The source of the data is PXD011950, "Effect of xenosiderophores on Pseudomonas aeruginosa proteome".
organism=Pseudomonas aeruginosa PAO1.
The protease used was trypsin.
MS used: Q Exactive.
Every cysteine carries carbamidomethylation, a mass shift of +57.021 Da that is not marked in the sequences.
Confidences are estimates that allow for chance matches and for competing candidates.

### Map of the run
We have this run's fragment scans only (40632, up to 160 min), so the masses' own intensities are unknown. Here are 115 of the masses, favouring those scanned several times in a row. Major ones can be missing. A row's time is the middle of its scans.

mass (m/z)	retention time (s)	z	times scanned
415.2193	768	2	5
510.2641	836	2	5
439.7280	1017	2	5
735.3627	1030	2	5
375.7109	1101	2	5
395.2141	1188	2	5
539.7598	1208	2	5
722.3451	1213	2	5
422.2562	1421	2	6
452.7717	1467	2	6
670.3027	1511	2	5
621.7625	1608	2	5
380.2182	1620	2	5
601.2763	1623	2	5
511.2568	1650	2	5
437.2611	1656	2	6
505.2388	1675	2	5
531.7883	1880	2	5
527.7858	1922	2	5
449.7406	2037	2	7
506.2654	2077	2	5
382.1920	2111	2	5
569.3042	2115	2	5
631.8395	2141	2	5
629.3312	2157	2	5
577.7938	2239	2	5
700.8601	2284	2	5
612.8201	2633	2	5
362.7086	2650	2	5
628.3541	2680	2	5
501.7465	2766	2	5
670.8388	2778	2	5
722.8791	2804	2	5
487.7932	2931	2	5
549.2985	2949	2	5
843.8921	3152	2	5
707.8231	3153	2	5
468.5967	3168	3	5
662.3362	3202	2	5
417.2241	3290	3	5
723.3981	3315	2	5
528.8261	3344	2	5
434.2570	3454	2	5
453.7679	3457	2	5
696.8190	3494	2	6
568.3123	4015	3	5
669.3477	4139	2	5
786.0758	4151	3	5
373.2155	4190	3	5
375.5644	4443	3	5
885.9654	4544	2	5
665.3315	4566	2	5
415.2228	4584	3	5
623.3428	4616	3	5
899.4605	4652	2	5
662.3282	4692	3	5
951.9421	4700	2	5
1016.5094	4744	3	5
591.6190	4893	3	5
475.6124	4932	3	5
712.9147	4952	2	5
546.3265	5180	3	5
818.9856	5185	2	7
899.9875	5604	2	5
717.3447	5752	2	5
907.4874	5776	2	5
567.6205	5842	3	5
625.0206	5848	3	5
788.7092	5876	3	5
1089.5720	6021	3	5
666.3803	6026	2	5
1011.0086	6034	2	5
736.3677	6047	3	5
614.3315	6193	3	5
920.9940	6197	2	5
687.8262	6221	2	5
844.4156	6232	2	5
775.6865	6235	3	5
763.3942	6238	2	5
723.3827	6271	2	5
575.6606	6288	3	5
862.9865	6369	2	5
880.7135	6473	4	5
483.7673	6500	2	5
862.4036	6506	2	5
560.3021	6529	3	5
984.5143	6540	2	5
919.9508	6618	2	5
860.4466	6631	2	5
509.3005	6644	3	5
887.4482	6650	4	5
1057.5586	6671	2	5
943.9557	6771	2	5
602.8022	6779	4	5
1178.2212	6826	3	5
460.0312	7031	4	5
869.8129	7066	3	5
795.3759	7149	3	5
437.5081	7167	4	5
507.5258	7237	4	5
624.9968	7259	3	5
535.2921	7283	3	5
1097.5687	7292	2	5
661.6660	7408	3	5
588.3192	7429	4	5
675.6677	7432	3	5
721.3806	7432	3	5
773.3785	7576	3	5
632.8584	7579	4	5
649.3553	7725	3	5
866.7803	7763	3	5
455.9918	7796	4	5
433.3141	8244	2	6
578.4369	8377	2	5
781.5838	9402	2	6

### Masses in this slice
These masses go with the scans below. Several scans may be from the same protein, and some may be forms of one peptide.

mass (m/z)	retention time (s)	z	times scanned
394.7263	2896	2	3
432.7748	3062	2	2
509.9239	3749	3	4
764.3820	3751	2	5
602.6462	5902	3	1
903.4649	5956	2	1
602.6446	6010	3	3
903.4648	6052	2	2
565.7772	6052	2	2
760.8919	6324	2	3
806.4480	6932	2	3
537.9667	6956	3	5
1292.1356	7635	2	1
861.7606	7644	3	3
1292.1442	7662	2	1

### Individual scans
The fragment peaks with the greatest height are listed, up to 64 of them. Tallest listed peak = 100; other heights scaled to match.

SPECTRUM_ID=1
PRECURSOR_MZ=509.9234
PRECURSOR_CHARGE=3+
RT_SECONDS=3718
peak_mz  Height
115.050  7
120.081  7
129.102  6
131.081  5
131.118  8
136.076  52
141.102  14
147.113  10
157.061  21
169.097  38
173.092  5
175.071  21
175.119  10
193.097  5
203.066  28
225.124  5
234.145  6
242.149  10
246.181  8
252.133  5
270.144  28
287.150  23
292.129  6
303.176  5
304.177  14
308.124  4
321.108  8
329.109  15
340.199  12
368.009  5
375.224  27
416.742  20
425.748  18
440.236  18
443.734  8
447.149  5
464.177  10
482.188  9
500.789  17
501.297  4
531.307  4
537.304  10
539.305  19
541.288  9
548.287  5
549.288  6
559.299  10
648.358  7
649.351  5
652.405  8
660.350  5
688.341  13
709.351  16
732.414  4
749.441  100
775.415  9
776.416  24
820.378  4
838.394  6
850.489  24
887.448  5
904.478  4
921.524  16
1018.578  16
Fragment ions: 175.119 -> y1, 303.176 -> y2, 440.236 -> y3, 539.305 -> y4, 749.441 -> y6, 375.224 -> y6 2+, 850.489 -> y7, 425.748 -> y7 2+, 921.524 -> y8, 1018.578 -> y9, 203.066 -> b2, 732.414 -> y6-NH3, 416.742 -> y7-H2O 2+, 500.789 -> y9-H2O 2+, 329.109 -> b4-H2O, 175.071 -> a2, 141.102 -> int. PA-CO, 169.097 -> int. PA, 173.092 -> int. AT, 252.133 -> int. PAT-H2O, 270.144 -> int. PAT, 308.124 -> int. SGY, 136.076 -> Y immonium
Peptide matches:
- SDSGYPATPLVHQR	99%
Source protein: Probable non-ribosomal peptide synthetase (PA2402, Q9I179)
Likely interfering peptide: FRPGTEEGDYQVK [z=3] - 147.113 -> y1, 246.181 -> y2, 304.177 -> b2, 537.304 -> y4, 559.299 -> b5, 688.341 -> b6, 709.351 -> y6, 838.394 -> y7

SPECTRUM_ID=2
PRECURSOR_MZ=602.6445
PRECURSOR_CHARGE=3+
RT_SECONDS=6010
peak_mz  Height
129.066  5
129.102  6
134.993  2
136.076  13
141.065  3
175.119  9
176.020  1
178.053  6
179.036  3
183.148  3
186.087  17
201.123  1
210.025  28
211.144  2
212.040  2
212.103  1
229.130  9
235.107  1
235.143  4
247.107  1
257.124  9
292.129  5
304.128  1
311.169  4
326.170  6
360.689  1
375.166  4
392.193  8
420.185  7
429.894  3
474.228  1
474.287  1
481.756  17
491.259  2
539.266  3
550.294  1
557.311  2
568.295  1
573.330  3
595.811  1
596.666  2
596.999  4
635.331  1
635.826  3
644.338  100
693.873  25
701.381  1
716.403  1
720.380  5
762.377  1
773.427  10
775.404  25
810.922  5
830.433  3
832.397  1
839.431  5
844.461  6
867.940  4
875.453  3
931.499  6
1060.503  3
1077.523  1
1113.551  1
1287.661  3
Fragment ions: 175.119 -> y1, 557.311 -> y4, 720.380 -> y5, 360.689 -> y5 2+, 481.756 -> y7 2+, 1077.523 -> y8, 539.266 -> y8 2+, 595.811 -> y9 2+, 1287.661 -> y10, 644.338 -> y10 2+, 693.873 -> y11 2+, 775.404 -> y12 2+, 810.922 -> y13 2+, 839.431 -> y14 2+, 867.940 -> y15 2+, 129.066 -> b2, 186.087 -> b3, 257.124 -> b4, 420.185 -> b5, 832.397 -> y6-NH3, 1060.503 -> y8-NH3, 635.331 -> y10-H2O 2+, 635.826 -> y10-NH3 2+, 830.433 -> y14-H2O 2+, 229.130 -> a4, 392.193 -> a5, 183.148 -> int. PL-CO, 211.144 -> int. PL, 235.107 -> int. AY, 292.129 -> int. GAY, 326.170 -> int. PLD, 568.295 -> int. PLDIE, 136.076 -> Y immonium
Peptide matches:
- AGGAYVPLDIEYPRER	99%
Source protein: Probable non-ribosomal peptide synthetase (PA2402, Q9I179)

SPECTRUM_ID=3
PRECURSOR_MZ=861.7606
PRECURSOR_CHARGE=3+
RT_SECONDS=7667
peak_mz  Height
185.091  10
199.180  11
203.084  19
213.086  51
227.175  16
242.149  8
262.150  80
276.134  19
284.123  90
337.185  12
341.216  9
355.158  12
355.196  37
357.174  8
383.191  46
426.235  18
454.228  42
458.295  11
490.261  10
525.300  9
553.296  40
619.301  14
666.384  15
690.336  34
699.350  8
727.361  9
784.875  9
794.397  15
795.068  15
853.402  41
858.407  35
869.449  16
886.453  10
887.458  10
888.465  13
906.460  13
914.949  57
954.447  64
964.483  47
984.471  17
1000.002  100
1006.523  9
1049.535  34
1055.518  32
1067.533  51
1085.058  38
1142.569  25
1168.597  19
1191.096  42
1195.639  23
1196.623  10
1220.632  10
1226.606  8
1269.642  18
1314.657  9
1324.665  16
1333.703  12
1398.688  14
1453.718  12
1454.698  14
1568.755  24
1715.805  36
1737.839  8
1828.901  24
Fragment ions: 262.150 -> y2, 490.261 -> y4, 619.301 -> y5, 690.336 -> y6, 853.402 -> y7, 954.447 -> y8, 1067.533 -> y9, 1195.639 -> y10, 1324.665 -> y11, 1453.718 -> y12, 727.361 -> y12 2+, 1568.755 -> y13, 784.875 -> y13 2+, 1715.805 -> y14, 858.407 -> y14 2+, 1828.901 -> y15, 914.949 -> y15 2+, 964.483 -> y16 2+, 1000.002 -> y17 2+, 1049.535 -> y18 2+, 1085.058 -> y19 2+, 1142.569 -> y20 2+, 1191.096 -> y21 2+, 794.397 -> y21 3+, 1226.606 -> y22 2+, 203.084 -> b2, 185.091 -> int. PD-CO, 213.086 -> int. PD, 242.149 -> int. AVA, 284.123 -> int. APD, 341.216 -> int. AVAV, 355.158 -> int. APDA, 357.174 -> int. DAVA, 383.191 -> int. PDAV, 454.228 -> int. PDAVA, 553.296 -> int. PDAVAV
Peptide matches:
- MAPDAVAVIFDEEKLTYAELDSR	99%
Source protein: Probable non-ribosomal peptide synthetase (PA2402, Q9I179)

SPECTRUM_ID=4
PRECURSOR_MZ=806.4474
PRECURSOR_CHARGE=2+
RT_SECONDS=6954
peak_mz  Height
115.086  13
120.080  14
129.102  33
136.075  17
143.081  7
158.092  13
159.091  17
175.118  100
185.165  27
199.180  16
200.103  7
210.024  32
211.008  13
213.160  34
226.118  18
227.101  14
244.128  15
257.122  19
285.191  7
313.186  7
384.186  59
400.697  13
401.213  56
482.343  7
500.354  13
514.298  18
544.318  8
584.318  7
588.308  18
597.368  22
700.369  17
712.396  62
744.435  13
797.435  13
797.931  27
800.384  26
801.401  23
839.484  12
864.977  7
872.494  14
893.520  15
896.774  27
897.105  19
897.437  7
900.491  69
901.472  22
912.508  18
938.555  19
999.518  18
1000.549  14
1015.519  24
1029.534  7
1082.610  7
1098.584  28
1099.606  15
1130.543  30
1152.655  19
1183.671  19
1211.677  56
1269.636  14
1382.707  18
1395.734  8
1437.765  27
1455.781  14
Fragment ions: 175.118 -> y1, 401.213 -> y3, 514.298 -> y4, 700.369 -> y5, 900.491 -> y7, 1015.519 -> y8, 1130.543 -> y9, 213.160 -> b2, 482.343 -> b4, 597.368 -> b5, 712.396 -> b6, 912.508 -> b8, 1098.584 -> b9, 1211.677 -> b10, 1437.765 -> b12, 158.092 -> y1-NH3, 384.186 -> y3-NH3, 1382.707 -> y11-NH3, 185.165 -> a2, 797.435 -> parent-H2O 2+, 797.931 -> parent-NH3 2+, 227.101 -> int. PE, 159.091 -> W immonium
Peptide matches:
- VLIRDDSLWLPER	99%
Source protein: Probable non-ribosomal peptide synthetase (PA2402, Q9I179)

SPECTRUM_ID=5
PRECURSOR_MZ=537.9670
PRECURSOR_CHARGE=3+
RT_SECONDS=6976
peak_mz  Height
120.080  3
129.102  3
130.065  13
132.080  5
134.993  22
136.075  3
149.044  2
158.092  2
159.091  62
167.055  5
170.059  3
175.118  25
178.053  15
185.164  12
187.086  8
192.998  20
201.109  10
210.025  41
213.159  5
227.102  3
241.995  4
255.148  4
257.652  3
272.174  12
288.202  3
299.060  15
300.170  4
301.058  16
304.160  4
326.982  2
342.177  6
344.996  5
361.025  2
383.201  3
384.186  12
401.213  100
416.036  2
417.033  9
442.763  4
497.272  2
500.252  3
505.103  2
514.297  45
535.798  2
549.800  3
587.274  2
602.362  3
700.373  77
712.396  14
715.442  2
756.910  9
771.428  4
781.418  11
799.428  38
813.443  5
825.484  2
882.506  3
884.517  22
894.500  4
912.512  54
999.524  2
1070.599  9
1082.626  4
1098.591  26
Same neutral mass as scan 4, in a different charge state and at about the same time. The peaks in common include scan 4's b2, b6, b8, b9, y1, y3, y4 and y5.
Fragment ions: 175.118 -> y1, 304.160 -> y2, 401.213 -> y3, 201.109 -> y3 2+, 514.297 -> y4, 257.652 -> y4 2+, 700.373 -> y5, 756.910 -> y12 2+, 213.159 -> b2, 712.396 -> b6, 799.428 -> b7, 912.512 -> b8, 1098.591 -> b9, 549.800 -> b9 2+, 158.092 -> y1-NH3, 383.201 -> y3-H2O, 384.186 -> y3-NH3, 497.272 -> y4-NH3, 342.177 -> y5-NH3 2+, 781.418 -> b7-H2O, 894.500 -> b8-H2O, 185.164 -> a2, 771.428 -> a7, 884.517 -> a8, 1070.599 -> a9, 227.102 -> int. PE, 272.174 -> int. LW-CO, 300.170 -> int. LW, 159.091 -> W immonium
Peptide matches:
- VLIRDDSLWLPER	99%
Source protein: Probable non-ribosomal peptide synthetase (PA2402, Q9I179)

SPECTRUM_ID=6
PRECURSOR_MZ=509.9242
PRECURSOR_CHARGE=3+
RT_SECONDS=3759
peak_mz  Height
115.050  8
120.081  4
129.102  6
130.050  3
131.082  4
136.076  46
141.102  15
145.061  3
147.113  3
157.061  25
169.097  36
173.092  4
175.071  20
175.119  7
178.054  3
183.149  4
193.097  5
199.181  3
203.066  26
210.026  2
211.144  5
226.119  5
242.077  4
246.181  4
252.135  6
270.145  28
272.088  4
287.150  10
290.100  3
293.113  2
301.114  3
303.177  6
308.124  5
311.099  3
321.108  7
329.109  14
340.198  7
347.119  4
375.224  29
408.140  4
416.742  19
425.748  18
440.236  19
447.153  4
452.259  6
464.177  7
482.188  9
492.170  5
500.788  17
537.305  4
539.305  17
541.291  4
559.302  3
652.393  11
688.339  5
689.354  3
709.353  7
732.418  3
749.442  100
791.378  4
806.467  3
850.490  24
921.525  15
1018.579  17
The same precursor as scan 1. The peaks in common include scan 1's y3, y4, y6, y6 2+, y7, y7 2+, y8 and y9.
Fragment ions: 175.119 -> y1, 303.177 -> y2, 440.236 -> y3, 539.305 -> y4, 652.393 -> y5, 749.442 -> y6, 375.224 -> y6 2+, 850.490 -> y7, 425.748 -> y7 2+, 921.525 -> y8, 1018.579 -> y9, 203.066 -> b2, 290.100 -> b3, 347.119 -> b4, 732.418 -> y6-NH3, 416.742 -> y7-H2O 2+, 452.259 -> y8-H2O 2+, 500.788 -> y9-H2O 2+, 272.088 -> b3-H2O, 329.109 -> b4-H2O, 492.170 -> b5-H2O, 175.071 -> a2, 141.102 -> int. PA-CO, 145.061 -> int. SG, 169.097 -> int. PA, 173.092 -> int. AT, 183.149 -> int. PL-CO, 211.144 -> int. PL, 252.135 -> int. PAT-H2O, 270.145 -> int. PAT, 308.124 -> int. SGY, 136.076 -> Y immonium
Peptide matches:
- SDSGYPATPLVHQR	99%
Source protein: Probable non-ribosomal peptide synthetase (PA2402, Q9I179)

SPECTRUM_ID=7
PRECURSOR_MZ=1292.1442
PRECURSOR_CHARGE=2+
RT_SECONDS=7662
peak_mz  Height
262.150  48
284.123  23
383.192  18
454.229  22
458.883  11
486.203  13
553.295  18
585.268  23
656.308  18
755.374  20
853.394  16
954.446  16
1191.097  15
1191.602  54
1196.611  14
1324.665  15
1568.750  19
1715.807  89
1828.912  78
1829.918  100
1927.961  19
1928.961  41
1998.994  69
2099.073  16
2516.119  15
Same neutral mass as scan 3, in a different charge state and at about the same time. The peaks in common include scan 3's y2, y7, y8, y11, y13, y14, y15 and y21 2+.
Fragment ions: 262.150 -> y2, 853.394 -> y7, 954.446 -> y8, 1324.665 -> y11, 1568.750 -> y13, 1715.807 -> y14, 1828.912 -> y15, 1927.961 -> y16, 1998.994 -> y17, 1191.097 -> y21 2+, 486.203 -> b5, 585.268 -> b6, 656.308 -> b7, 755.374 -> b8, 284.123 -> int. APD, 383.192 -> int. PDAV, 454.229 -> int. PDAVA, 553.295 -> int. PDAVAV, 1829.918 -> y15 isotope, 1928.961 -> y16 isotope
Peptide matches:
- MAPDAVAVIFDEEKLTYAELDSR	90%
Source protein: Probable non-ribosomal peptide synthetase (PA2402, Q9I179)

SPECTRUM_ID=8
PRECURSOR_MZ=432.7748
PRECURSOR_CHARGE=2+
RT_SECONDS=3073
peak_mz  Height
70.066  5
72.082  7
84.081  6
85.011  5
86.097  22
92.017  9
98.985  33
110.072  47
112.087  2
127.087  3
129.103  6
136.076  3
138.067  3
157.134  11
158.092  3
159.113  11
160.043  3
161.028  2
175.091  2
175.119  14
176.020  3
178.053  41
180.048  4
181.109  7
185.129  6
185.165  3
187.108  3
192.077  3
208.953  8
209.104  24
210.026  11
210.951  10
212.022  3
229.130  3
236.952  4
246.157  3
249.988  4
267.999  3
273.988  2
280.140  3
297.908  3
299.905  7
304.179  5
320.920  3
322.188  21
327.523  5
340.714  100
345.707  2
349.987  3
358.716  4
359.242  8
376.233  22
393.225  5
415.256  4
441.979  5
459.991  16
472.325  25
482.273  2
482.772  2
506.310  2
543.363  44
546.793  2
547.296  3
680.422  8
Fragment ions: 175.119 -> y1, 246.157 -> y2, 359.242 -> y3, 472.325 -> y4, 543.363 -> y5, 680.422 -> y6, 340.714 -> y6 2+, 376.233 -> y7 2+, 185.129 -> b2, 322.188 -> b3, 393.225 -> b4, 506.310 -> b5, 158.092 -> y1-NH3, 229.130 -> y2-NH3, 304.179 -> b3-H2O, 157.134 -> a2, 181.109 -> int. AH-CO, 209.104 -> int. AH, 280.140 -> int. AHA, 86.097 -> L/I immonium, 110.072 -> H immonium, 112.087 -> R-NH3 immonium
Peptide matches:
- LAHALIAR	99%
Source protein: Probable non-ribosomal peptide synthetase (PA2402, Q9I179)

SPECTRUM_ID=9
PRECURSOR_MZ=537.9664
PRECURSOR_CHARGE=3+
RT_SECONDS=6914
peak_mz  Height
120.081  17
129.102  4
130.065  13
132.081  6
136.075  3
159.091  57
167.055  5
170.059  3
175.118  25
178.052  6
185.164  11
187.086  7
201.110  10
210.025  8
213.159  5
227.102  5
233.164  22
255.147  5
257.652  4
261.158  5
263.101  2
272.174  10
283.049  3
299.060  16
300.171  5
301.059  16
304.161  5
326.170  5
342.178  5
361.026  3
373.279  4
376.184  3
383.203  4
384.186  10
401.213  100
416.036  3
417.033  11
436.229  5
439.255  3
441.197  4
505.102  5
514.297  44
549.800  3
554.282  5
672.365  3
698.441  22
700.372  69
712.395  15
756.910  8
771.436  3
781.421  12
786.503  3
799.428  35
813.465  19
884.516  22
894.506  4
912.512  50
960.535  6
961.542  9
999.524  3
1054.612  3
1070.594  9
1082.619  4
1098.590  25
The same precursor as scan 5. Recurring here: that scan's y1, y2, y3, y3 2+, y4, y4 2+, y5 and y12 2+.
Fragment ions: 175.118 -> y1, 304.161 -> y2, 401.213 -> y3, 201.110 -> y3 2+, 514.297 -> y4, 257.652 -> y4 2+, 700.372 -> y5, 813.465 -> y6, 756.910 -> y12 2+, 213.159 -> b2, 712.395 -> b6, 799.428 -> b7, 912.512 -> b8, 1098.590 -> b9, 549.800 -> b9 2+, 383.203 -> y3-H2O, 384.186 -> y3-NH3, 342.178 -> y5-NH3 2+, 233.164 -> b4-NH3 2+, 781.421 -> b7-H2O, 894.506 -> b8-H2O, 185.164 -> a2, 771.436 -> a7, 884.516 -> a8, 1070.594 -> a9, 227.102 -> int. PE, 272.174 -> int. LW-CO, 300.171 -> int. LW, 159.091 -> W immonium
Peptide matches:
- VLIRDDSLWLPER	99%
Source protein: Probable non-ribosomal peptide synthetase (PA2402, Q9I179)

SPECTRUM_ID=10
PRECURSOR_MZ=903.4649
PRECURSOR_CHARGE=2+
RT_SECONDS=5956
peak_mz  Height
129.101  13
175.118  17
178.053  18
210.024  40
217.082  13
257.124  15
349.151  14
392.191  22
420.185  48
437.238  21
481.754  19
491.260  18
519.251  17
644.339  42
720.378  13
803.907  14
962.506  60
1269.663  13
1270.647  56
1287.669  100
The same neutral mass as scan 2, in a different charge state. Shared peaks include scan 2's b4, b5, y1, y5, y10 and y10 2+.
Fragment ions: 175.118 -> y1, 720.378 -> y5, 962.506 -> y7, 1287.669 -> y10, 644.339 -> y10 2+, 257.124 -> b4, 420.185 -> b5, 519.251 -> b6, 1269.663 -> y10-H2O, 1270.647 -> y10-NH3, 392.191 -> a5, 491.260 -> a6, 349.151 -> int. GGAY
Peptide matches:
- AGGAYVPLDIEYPRER	90%
Source protein: Probable non-ribosomal peptide synthetase (PA2402, Q9I179)

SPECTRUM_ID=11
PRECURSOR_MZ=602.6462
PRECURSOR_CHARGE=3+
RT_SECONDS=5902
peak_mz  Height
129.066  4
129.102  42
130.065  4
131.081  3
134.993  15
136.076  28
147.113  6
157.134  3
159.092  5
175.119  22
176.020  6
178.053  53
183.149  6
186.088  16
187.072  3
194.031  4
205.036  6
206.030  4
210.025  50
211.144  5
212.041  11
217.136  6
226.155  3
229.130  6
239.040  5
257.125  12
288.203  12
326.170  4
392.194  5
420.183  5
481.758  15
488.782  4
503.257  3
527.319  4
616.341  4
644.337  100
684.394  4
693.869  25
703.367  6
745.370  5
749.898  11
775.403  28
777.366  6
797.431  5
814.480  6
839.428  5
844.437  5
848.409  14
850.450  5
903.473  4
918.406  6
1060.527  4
The same neutral mass as scan 10, at another charge. The peaks in common include scan 10's b4, b5, y1 and y10 2+.
Fragment ions: 175.119 -> y1, 481.758 -> y7 2+, 644.337 -> y10 2+, 693.869 -> y11 2+, 775.403 -> y12 2+, 839.428 -> y14 2+, 129.066 -> b2, 186.088 -> b3, 257.125 -> b4, 420.183 -> b5, 844.437 -> b9, 1060.527 -> y8-NH3, 229.130 -> a4, 392.194 -> a5, 183.149 -> int. PL-CO, 211.144 -> int. PL, 326.170 -> int. PLD, 136.076 -> Y immonium
Peptide matches:
- AGGAYVPLDIEYPRER	90%
Source protein: Probable non-ribosomal peptide synthetase (PA2402, Q9I179)

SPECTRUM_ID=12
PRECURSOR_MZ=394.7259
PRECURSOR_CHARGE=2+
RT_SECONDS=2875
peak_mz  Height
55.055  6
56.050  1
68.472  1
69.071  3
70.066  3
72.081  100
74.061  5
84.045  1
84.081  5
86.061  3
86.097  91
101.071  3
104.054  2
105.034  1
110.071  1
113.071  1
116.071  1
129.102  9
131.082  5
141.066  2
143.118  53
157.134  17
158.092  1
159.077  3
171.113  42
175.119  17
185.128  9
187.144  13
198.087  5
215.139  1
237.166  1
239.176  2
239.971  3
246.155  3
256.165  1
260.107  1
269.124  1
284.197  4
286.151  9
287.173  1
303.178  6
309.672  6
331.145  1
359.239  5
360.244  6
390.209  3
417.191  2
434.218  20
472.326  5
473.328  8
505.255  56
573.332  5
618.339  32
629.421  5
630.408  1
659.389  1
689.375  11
Fragment ions: 175.119 -> y1, 303.178 -> y2, 434.218 -> y3, 505.255 -> y4, 618.339 -> y5, 309.672 -> y5 2+, 689.375 -> y6, 171.113 -> b2, 284.197 -> b3, 158.092 -> y1-NH3, 286.151 -> y2-NH3, 417.191 -> y3-NH3, 143.118 -> a2, 157.134 -> int. AI-CO, 185.128 -> int. AI, 256.165 -> int. AIA, 260.107 -> int. MQ, 331.145 -> int. AMQ, 72.081 -> V immonium, 84.045 -> Q-NH3 immonium, 86.097 -> L/I immonium, 101.071 -> Q immonium, 104.054 -> M immonium
Peptide matches:
- VAIAMQR	99%
Source protein: Probable non-ribosomal peptide synthetase (PA2402, Q9I179)

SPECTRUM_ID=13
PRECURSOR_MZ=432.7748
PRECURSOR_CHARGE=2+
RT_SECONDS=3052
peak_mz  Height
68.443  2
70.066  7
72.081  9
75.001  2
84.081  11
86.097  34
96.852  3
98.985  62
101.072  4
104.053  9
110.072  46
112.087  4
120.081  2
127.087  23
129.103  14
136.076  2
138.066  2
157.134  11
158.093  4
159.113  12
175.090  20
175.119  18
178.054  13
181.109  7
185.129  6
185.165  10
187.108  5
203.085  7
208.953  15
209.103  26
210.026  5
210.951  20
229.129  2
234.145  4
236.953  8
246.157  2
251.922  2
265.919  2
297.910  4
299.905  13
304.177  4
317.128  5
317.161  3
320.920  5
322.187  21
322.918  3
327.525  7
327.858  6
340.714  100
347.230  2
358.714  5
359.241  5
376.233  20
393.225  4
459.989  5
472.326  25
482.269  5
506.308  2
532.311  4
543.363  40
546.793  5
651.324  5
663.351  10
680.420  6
The same precursor as scan 8 and at about the same time. The peaks in common include that scan's y1, y2, y3, y4, y5, y6, y6 2+ and y7 2+.
Fragment ions: 175.119 -> y1, 246.157 -> y2, 359.241 -> y3, 472.326 -> y4, 543.363 -> y5, 680.420 -> y6, 340.714 -> y6 2+, 376.233 -> y7 2+, 185.129 -> b2, 322.187 -> b3, 393.225 -> b4, 506.308 -> b5, 158.093 -> y1-NH3, 229.129 -> y2-NH3, 304.177 -> b3-H2O, 157.134 -> a2, 181.109 -> int. AH-CO, 209.103 -> int. AH, 86.097 -> L/I immonium, 110.072 -> H immonium, 112.087 -> R-NH3 immonium
Peptide matches:
- LAHALIAR	99%
Source protein: Probable non-ribosomal peptide synthetase (PA2402, Q9I179)

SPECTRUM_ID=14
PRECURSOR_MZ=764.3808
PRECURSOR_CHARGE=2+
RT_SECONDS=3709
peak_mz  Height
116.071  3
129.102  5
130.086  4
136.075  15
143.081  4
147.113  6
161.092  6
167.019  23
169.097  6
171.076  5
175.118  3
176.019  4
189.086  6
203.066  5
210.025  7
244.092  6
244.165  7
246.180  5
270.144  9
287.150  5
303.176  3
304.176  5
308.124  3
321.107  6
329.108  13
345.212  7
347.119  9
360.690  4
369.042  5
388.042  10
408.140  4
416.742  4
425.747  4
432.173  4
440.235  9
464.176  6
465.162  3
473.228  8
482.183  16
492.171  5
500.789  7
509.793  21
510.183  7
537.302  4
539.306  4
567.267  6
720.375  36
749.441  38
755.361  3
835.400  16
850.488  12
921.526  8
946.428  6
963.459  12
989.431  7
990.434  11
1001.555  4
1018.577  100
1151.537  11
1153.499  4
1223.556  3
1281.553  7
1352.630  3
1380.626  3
Same neutral mass as scan 1, in a different charge state and at about the same time. Shared peaks include that scan's y2, y3, y4, y6, y7, y7 2+, y8 and y9.
Fragment ions: 175.118 -> y1, 303.176 -> y2, 440.235 -> y3, 539.306 -> y4, 749.441 -> y6, 850.488 -> y7, 425.747 -> y7 2+, 921.526 -> y8, 1018.577 -> y9, 509.793 -> y9 2+, 203.066 -> b2, 347.119 -> b4, 510.183 -> b5, 416.742 -> y7-H2O 2+, 1001.555 -> y9-NH3, 500.789 -> y9-H2O 2+, 329.108 -> b4-H2O, 492.171 -> b5-H2O, 169.097 -> int. PA, 270.144 -> int. PAT, 308.124 -> int. SGY, 136.075 -> Y immonium
Peptide matches:
- SDSGYPATPLVHQR	99%
Source protein: Probable non-ribosomal peptide synthetase (PA2402, Q9I179)

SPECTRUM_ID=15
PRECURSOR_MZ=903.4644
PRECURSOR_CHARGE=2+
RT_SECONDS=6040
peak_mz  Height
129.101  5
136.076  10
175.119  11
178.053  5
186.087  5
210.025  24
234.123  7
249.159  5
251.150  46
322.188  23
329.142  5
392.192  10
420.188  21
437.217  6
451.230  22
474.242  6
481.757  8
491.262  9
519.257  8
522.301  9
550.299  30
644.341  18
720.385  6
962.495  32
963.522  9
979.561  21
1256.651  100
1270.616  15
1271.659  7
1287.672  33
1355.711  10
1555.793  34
Same precursor as scan 10. The peaks in common include scan 10's b5, b6, y1, y5, y7, y10 and y10 2+.
Fragment ions: 175.119 -> y1, 720.385 -> y5, 962.495 -> y7, 1287.672 -> y10, 644.341 -> y10 2+, 186.087 -> b3, 420.188 -> b5, 519.257 -> b6, 392.192 -> a5, 491.262 -> a6, 136.076 -> Y immonium
Peptide matches:
- AGGAYVPLDIEYPRER	90%
Source protein: Probable non-ribosomal peptide synthetase (PA2402, Q9I179)

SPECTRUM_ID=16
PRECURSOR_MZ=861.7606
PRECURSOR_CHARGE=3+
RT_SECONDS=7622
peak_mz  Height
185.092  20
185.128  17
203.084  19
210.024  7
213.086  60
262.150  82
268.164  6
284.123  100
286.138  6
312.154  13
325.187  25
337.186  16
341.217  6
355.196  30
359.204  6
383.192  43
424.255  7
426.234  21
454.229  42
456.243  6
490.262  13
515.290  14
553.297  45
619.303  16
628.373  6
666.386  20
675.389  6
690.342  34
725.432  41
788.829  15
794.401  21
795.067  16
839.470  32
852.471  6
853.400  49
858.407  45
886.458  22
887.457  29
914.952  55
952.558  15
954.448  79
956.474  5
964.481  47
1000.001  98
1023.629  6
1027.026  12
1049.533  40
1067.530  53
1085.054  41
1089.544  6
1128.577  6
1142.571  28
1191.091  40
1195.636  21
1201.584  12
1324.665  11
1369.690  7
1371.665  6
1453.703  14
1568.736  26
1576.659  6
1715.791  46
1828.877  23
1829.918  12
Same precursor as scan 3. Recurring here: that scan's y15 2+, y16 2+, y17 2+, y18 2+, y19 2+, y20 2+, y21 2+ and y21 3+.
Fragment ions: 262.150 -> y2, 490.262 -> y4, 619.303 -> y5, 690.342 -> y6, 853.400 -> y7, 954.448 -> y8, 1067.530 -> y9, 1195.636 -> y10, 1324.665 -> y11, 1453.703 -> y12, 1568.736 -> y13, 1715.791 -> y14, 858.407 -> y14 2+, 1828.877 -> y15, 914.952 -> y15 2+, 964.481 -> y16 2+, 1000.001 -> y17 2+, 1049.533 -> y18 2+, 1085.054 -> y19 2+, 1142.571 -> y20 2+, 1191.091 -> y21 2+, 794.401 -> y21 3+, 203.084 -> b2, 185.092 -> int. PD-CO, 213.086 -> int. PD, 284.123 -> int. APD, 286.138 -> int. DAV, 341.217 -> int. AVAV, 383.192 -> int. PDAV, 454.229 -> int. PDAVA, 553.297 -> int. PDAVAV
Peptide matches:
- MAPDAVAVIFDEEKLTYAELDSR	99%
Source protein: Probable non-ribosomal peptide synthetase (PA2402, Q9I179)

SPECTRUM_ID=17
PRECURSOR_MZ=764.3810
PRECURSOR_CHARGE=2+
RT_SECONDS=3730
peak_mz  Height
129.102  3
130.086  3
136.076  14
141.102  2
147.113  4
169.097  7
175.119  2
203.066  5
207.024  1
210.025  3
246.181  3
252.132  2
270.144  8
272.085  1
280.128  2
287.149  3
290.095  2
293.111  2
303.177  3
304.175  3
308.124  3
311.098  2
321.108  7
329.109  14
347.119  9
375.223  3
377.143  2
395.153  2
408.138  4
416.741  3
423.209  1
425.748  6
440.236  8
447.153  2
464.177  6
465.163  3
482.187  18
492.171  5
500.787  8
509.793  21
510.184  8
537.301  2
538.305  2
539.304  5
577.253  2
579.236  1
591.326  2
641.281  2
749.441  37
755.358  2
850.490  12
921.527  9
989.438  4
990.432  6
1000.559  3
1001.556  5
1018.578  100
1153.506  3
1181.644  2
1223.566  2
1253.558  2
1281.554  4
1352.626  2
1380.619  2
The same precursor as scan 14 and at about the same time. The peaks in common include that scan's y3, y4, y6, y7, y7 2+, y8, y9 and y9 2+.
Fragment ions: 175.119 -> y1, 303.177 -> y2, 440.236 -> y3, 539.304 -> y4, 749.441 -> y6, 850.490 -> y7, 425.748 -> y7 2+, 921.527 -> y8, 1018.578 -> y9, 509.793 -> y9 2+, 1181.644 -> y10, 591.326 -> y10 2+, 203.066 -> b2, 290.095 -> b3, 347.119 -> b4, 510.184 -> b5, 423.209 -> y3-NH3, 416.741 -> y7-H2O 2+, 1000.559 -> y9-H2O, 1001.556 -> y9-NH3, 500.787 -> y9-H2O 2+, 272.085 -> b3-H2O, 329.109 -> b4-H2O, 492.171 -> b5-H2O, 482.187 -> a5, 141.102 -> int. PA-CO, 169.097 -> int. PA, 252.132 -> int. PAT-H2O, 270.144 -> int. PAT, 308.124 -> int. SGY, 136.076 -> Y immonium
Peptide matches:
- SDSGYPATPLVHQR	99%
Source protein: Probable non-ribosomal peptide synthetase (PA2402, Q9I179)

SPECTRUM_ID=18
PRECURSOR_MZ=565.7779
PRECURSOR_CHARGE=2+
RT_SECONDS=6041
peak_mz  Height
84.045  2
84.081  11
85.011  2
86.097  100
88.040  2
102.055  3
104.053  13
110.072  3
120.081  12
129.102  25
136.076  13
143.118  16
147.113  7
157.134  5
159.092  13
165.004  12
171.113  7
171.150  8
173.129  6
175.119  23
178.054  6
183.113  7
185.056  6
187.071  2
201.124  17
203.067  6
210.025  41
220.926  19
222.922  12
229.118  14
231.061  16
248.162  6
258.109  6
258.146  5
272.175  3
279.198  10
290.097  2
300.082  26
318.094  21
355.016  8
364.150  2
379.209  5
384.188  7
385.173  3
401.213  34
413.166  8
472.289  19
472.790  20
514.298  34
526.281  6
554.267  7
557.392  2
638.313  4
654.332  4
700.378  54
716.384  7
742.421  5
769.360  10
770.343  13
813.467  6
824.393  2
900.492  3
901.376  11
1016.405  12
Against scan 9, the neutral mass is about 481.34 Da lighter. The peaks in common include that scan's y1, y3, y4, y5 and y6. Moved by the same mass: that scan's b6 to 231.061 (b2 here), b7 to 318.094 (b3 here).
Fragment ions: 175.119 -> y1, 401.213 -> y3, 514.298 -> y4, 700.378 -> y5, 813.467 -> y6, 900.492 -> y7, 231.061 -> b2, 318.094 -> b3, 384.188 -> y3-NH3, 300.082 -> b3-H2O, 413.166 -> b4-H2O, 88.040 -> a1, 203.067 -> a2, 290.097 -> a3, 173.129 -> int. SL-CO, 183.113 -> int. SL-H2O, 201.124 -> int. SL, 84.045 -> E-H2O immonium, 86.097 -> L/I immonium, 102.055 -> E immonium, 159.092 -> W immonium
Peptide matches:
- DDSLWLPER	99%
Source protein: Probable non-ribosomal peptide synthetase (PA2402, Q9I179)
Likely interfering peptide: IDMSEFMEK [z=2] - 147.113 -> y1, 229.118 -> b2, 554.267 -> y4, 770.343 -> y6, 901.376 -> y7, 1016.405 -> y8

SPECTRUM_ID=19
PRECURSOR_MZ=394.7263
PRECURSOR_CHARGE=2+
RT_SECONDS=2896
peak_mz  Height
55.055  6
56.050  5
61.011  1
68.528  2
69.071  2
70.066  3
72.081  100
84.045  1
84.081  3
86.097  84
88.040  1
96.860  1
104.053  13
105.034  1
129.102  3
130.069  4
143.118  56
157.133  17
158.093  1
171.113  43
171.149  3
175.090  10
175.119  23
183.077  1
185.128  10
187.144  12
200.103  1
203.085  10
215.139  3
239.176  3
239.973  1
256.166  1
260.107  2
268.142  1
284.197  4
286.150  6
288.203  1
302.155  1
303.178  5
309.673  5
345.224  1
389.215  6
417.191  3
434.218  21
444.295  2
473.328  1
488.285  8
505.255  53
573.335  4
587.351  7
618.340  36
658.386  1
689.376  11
Same precursor as scan 12 and at about the same time. Shared peaks include scan 12's b3, y1, y2, y3, y4, y5, y5 2+ and y6.
Fragment ions: 175.119 -> y1, 303.178 -> y2, 434.218 -> y3, 505.255 -> y4, 618.340 -> y5, 309.673 -> y5 2+, 689.376 -> y6, 171.113 -> b2, 284.197 -> b3, 158.093 -> y1-NH3, 286.150 -> y2-NH3, 417.191 -> y3-NH3, 143.118 -> a2, 157.133 -> int. AI-CO, 175.090 -> int. AM-CO, 185.128 -> int. AI, 203.085 -> int. AM, 256.166 -> int. AIA, 260.107 -> int. MQ, 72.081 -> V immonium, 84.045 -> Q-NH3 immonium, 86.097 -> L/I immonium, 104.053 -> M immonium
Peptide matches:
- VAIAMQR	99%
Source protein: Probable non-ribosomal peptide synthetase (PA2402, Q9I179)

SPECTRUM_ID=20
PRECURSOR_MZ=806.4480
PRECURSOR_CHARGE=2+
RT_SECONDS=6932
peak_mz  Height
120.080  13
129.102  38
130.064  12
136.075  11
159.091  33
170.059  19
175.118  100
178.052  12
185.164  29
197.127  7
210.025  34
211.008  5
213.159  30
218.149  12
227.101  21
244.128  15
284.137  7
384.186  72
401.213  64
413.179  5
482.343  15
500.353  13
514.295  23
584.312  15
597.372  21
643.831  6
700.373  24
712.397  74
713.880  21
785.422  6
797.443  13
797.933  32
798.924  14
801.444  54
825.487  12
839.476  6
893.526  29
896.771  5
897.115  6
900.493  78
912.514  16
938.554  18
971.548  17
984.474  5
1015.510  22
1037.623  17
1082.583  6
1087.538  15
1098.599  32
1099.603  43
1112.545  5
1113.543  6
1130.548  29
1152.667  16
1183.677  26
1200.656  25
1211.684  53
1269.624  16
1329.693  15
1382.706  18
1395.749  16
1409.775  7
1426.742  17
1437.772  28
Same precursor as scan 4 and at about the same time. Shared peaks include scan 4's b12, y1, y3, y4, y5, y7, y8 and y9.
Fragment ions: 175.118 -> y1, 401.213 -> y3, 514.295 -> y4, 700.373 -> y5, 900.493 -> y7, 1015.510 -> y8, 1130.548 -> y9, 643.831 -> y10 2+, 213.159 -> b2, 482.343 -> b4, 597.372 -> b5, 712.397 -> b6, 912.514 -> b8, 1098.599 -> b9, 1211.684 -> b10, 1437.772 -> b12, 384.186 -> y3-NH3, 1112.545 -> y9-H2O, 1269.624 -> y10-NH3, 1382.706 -> y11-NH3, 185.164 -> a2, 1183.677 -> a10, 1409.775 -> a12, 797.443 -> parent-H2O 2+, 797.933 -> parent-NH3 2+, 227.101 -> int. PE, 159.091 -> W immonium, 1099.603 -> b9 isotope, 1113.543 -> y9-H2O isotope
Peptide matches:
- VLIRDDSLWLPER	99%
Source protein: Probable non-ribosomal peptide synthetase (PA2402, Q9I179)

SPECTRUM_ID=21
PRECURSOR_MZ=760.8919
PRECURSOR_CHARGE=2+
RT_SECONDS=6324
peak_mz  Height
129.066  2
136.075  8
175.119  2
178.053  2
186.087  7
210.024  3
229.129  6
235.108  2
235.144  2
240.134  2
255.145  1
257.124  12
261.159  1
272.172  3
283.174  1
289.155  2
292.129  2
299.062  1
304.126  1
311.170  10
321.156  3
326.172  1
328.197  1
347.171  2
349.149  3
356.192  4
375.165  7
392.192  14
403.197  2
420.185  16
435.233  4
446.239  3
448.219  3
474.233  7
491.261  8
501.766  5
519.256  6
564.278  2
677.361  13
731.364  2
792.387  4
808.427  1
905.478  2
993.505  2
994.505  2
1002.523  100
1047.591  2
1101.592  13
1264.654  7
Against scan 2, the neutral mass is about 285.14 Da lighter. Shared peaks include scan 2's b2, b3, b4, b5 and y1. Moved by the same mass, divided by the ion's charge: scan 2's y4 to 272.172 (y2 here), y5 to 435.233 (y3 here), y8 to 792.387 (y6 here), y10 to 1002.523 (y8 here), y10 2+ to 501.766 (y8 2+ here).
Fragment ions: 175.119 -> y1, 272.172 -> y2, 435.233 -> y3, 564.278 -> y4, 677.361 -> y5, 792.387 -> y6, 905.478 -> y7, 1002.523 -> y8, 501.766 -> y8 2+, 1101.592 -> y9, 1264.654 -> y10, 129.066 -> b2, 186.087 -> b3, 257.124 -> b4, 420.185 -> b5, 519.256 -> b6, 255.145 -> y2-NH3, 229.129 -> a4, 392.192 -> a5, 491.261 -> a6, 235.108 -> int. AY, 292.129 -> int. GAY, 326.172 -> int. PLD, 349.149 -> int. GGAY, 731.364 -> int. PLDIEY, 136.075 -> Y immonium
Peptide matches:
- AGGAYVPLDIEYPR	99%
Source protein: Probable non-ribosomal peptide synthetase (PA2402, Q9I179)

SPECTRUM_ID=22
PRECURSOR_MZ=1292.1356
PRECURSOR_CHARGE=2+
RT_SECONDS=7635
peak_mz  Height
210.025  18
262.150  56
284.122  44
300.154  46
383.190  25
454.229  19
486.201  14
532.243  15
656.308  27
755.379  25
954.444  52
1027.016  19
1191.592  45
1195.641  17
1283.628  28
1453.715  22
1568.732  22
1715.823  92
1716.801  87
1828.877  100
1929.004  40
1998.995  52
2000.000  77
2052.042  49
Same neutral mass as scan 3, in a different charge state. The peaks in common include scan 3's y2, y8, y10, y12, y13, y14 and y15.
Fragment ions: 262.150 -> y2, 954.444 -> y8, 1195.641 -> y10, 1453.715 -> y12, 1568.732 -> y13, 1715.823 -> y14, 1828.877 -> y15, 1998.995 -> y17, 486.201 -> b5, 656.308 -> b7, 755.379 -> b8, 1283.628 -> parent-NH3 2+, 284.122 -> int. APD, 383.190 -> int. PDAV, 454.229 -> int. PDAVA, 2000.000 -> y17 isotope
Peptide matches:
- MAPDAVAVIFDEEKLTYAELDSR	90%
Source protein: Probable non-ribosomal peptide synthetase (PA2402, Q9I179)

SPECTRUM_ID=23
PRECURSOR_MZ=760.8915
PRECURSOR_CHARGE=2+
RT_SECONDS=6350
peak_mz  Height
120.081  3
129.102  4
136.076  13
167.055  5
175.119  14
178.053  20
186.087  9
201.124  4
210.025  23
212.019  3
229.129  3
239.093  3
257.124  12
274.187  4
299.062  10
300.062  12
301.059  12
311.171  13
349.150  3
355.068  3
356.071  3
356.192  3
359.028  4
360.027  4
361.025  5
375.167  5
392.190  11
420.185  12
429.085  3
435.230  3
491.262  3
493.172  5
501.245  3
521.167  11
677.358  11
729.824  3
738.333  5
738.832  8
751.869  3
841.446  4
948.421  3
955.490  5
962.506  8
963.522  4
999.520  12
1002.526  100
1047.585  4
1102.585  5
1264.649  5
Same precursor as scan 21 and at about the same time. The peaks in common include that scan's b3, b4, b5, y1, y3, y5, y8 and y10.
Fragment ions: 175.119 -> y1, 435.230 -> y3, 677.358 -> y5, 1002.526 -> y8, 1264.649 -> y10, 186.087 -> b3, 257.124 -> b4, 420.185 -> b5, 501.245 -> b6-H2O, 229.129 -> a4, 392.190 -> a5, 349.150 -> int. GGAY, 136.076 -> Y immonium
Peptide matches:
- AGGAYVPLDIEYPR	99%
Source protein: Probable non-ribosomal peptide synthetase (PA2402, Q9I179)

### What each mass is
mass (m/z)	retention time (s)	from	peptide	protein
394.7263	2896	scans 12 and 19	VAIAMQR	Probable non-ribosomal peptide synthetase (Q9I179)
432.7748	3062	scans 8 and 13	LAHALIAR	Probable non-ribosomal peptide synthetase (Q9I179)
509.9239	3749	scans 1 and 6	SDSGYPATPLVHQR	Probable non-ribosomal peptide synthetase (Q9I179)
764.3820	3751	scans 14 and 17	SDSGYPATPLVHQR	Probable non-ribosomal peptide synthetase (Q9I179)
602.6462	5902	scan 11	AGGAYVPLDIEYPRER	Probable non-ribosomal peptide synthetase (Q9I179)
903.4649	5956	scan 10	AGGAYVPLDIEYPRER	Probable non-ribosomal peptide synthetase (Q9I179)
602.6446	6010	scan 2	AGGAYVPLDIEYPRER	Probable non-ribosomal peptide synthetase (Q9I179)
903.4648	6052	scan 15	AGGAYVPLDIEYPRER	Probable non-ribosomal peptide synthetase (Q9I179)
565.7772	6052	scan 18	DDSLWLPER	Probable non-ribosomal peptide synthetase (Q9I179)
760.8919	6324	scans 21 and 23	AGGAYVPLDIEYPR	Probable non-ribosomal peptide synthetase (Q9I179)
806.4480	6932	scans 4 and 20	VLIRDDSLWLPER	Probable non-ribosomal peptide synthetase (Q9I179)
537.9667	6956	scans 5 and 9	VLIRDDSLWLPER	Probable non-ribosomal peptide synthetase (Q9I179)
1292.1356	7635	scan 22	MAPDAVAVIFDEEKLTYAELDSR	Probable non-ribosomal peptide synthetase (Q9I179)
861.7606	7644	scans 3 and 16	MAPDAVAVIFDEEKLTYAELDSR	Probable non-ribosomal peptide synthetase (Q9I179)
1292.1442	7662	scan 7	MAPDAVAVIFDEEKLTYAELDSR	Probable non-ribosomal peptide synthetase (Q9I179)

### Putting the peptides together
- Scans 1, 2, 3, 4, 5, 6, 7, 8, 9, 10, 11, 12, 13, 14, 15, 16, 17, 18, 19, 20, 21, 22 and 23: 8 peptides of Probable non-ribosomal peptide synthetase (PA2402, Q9I179). These scans cover residues 4529-4542, 4549-4571, 4575-4582, 4590-4596, 4610-4625 and 4749-4761 of its 5149 residues.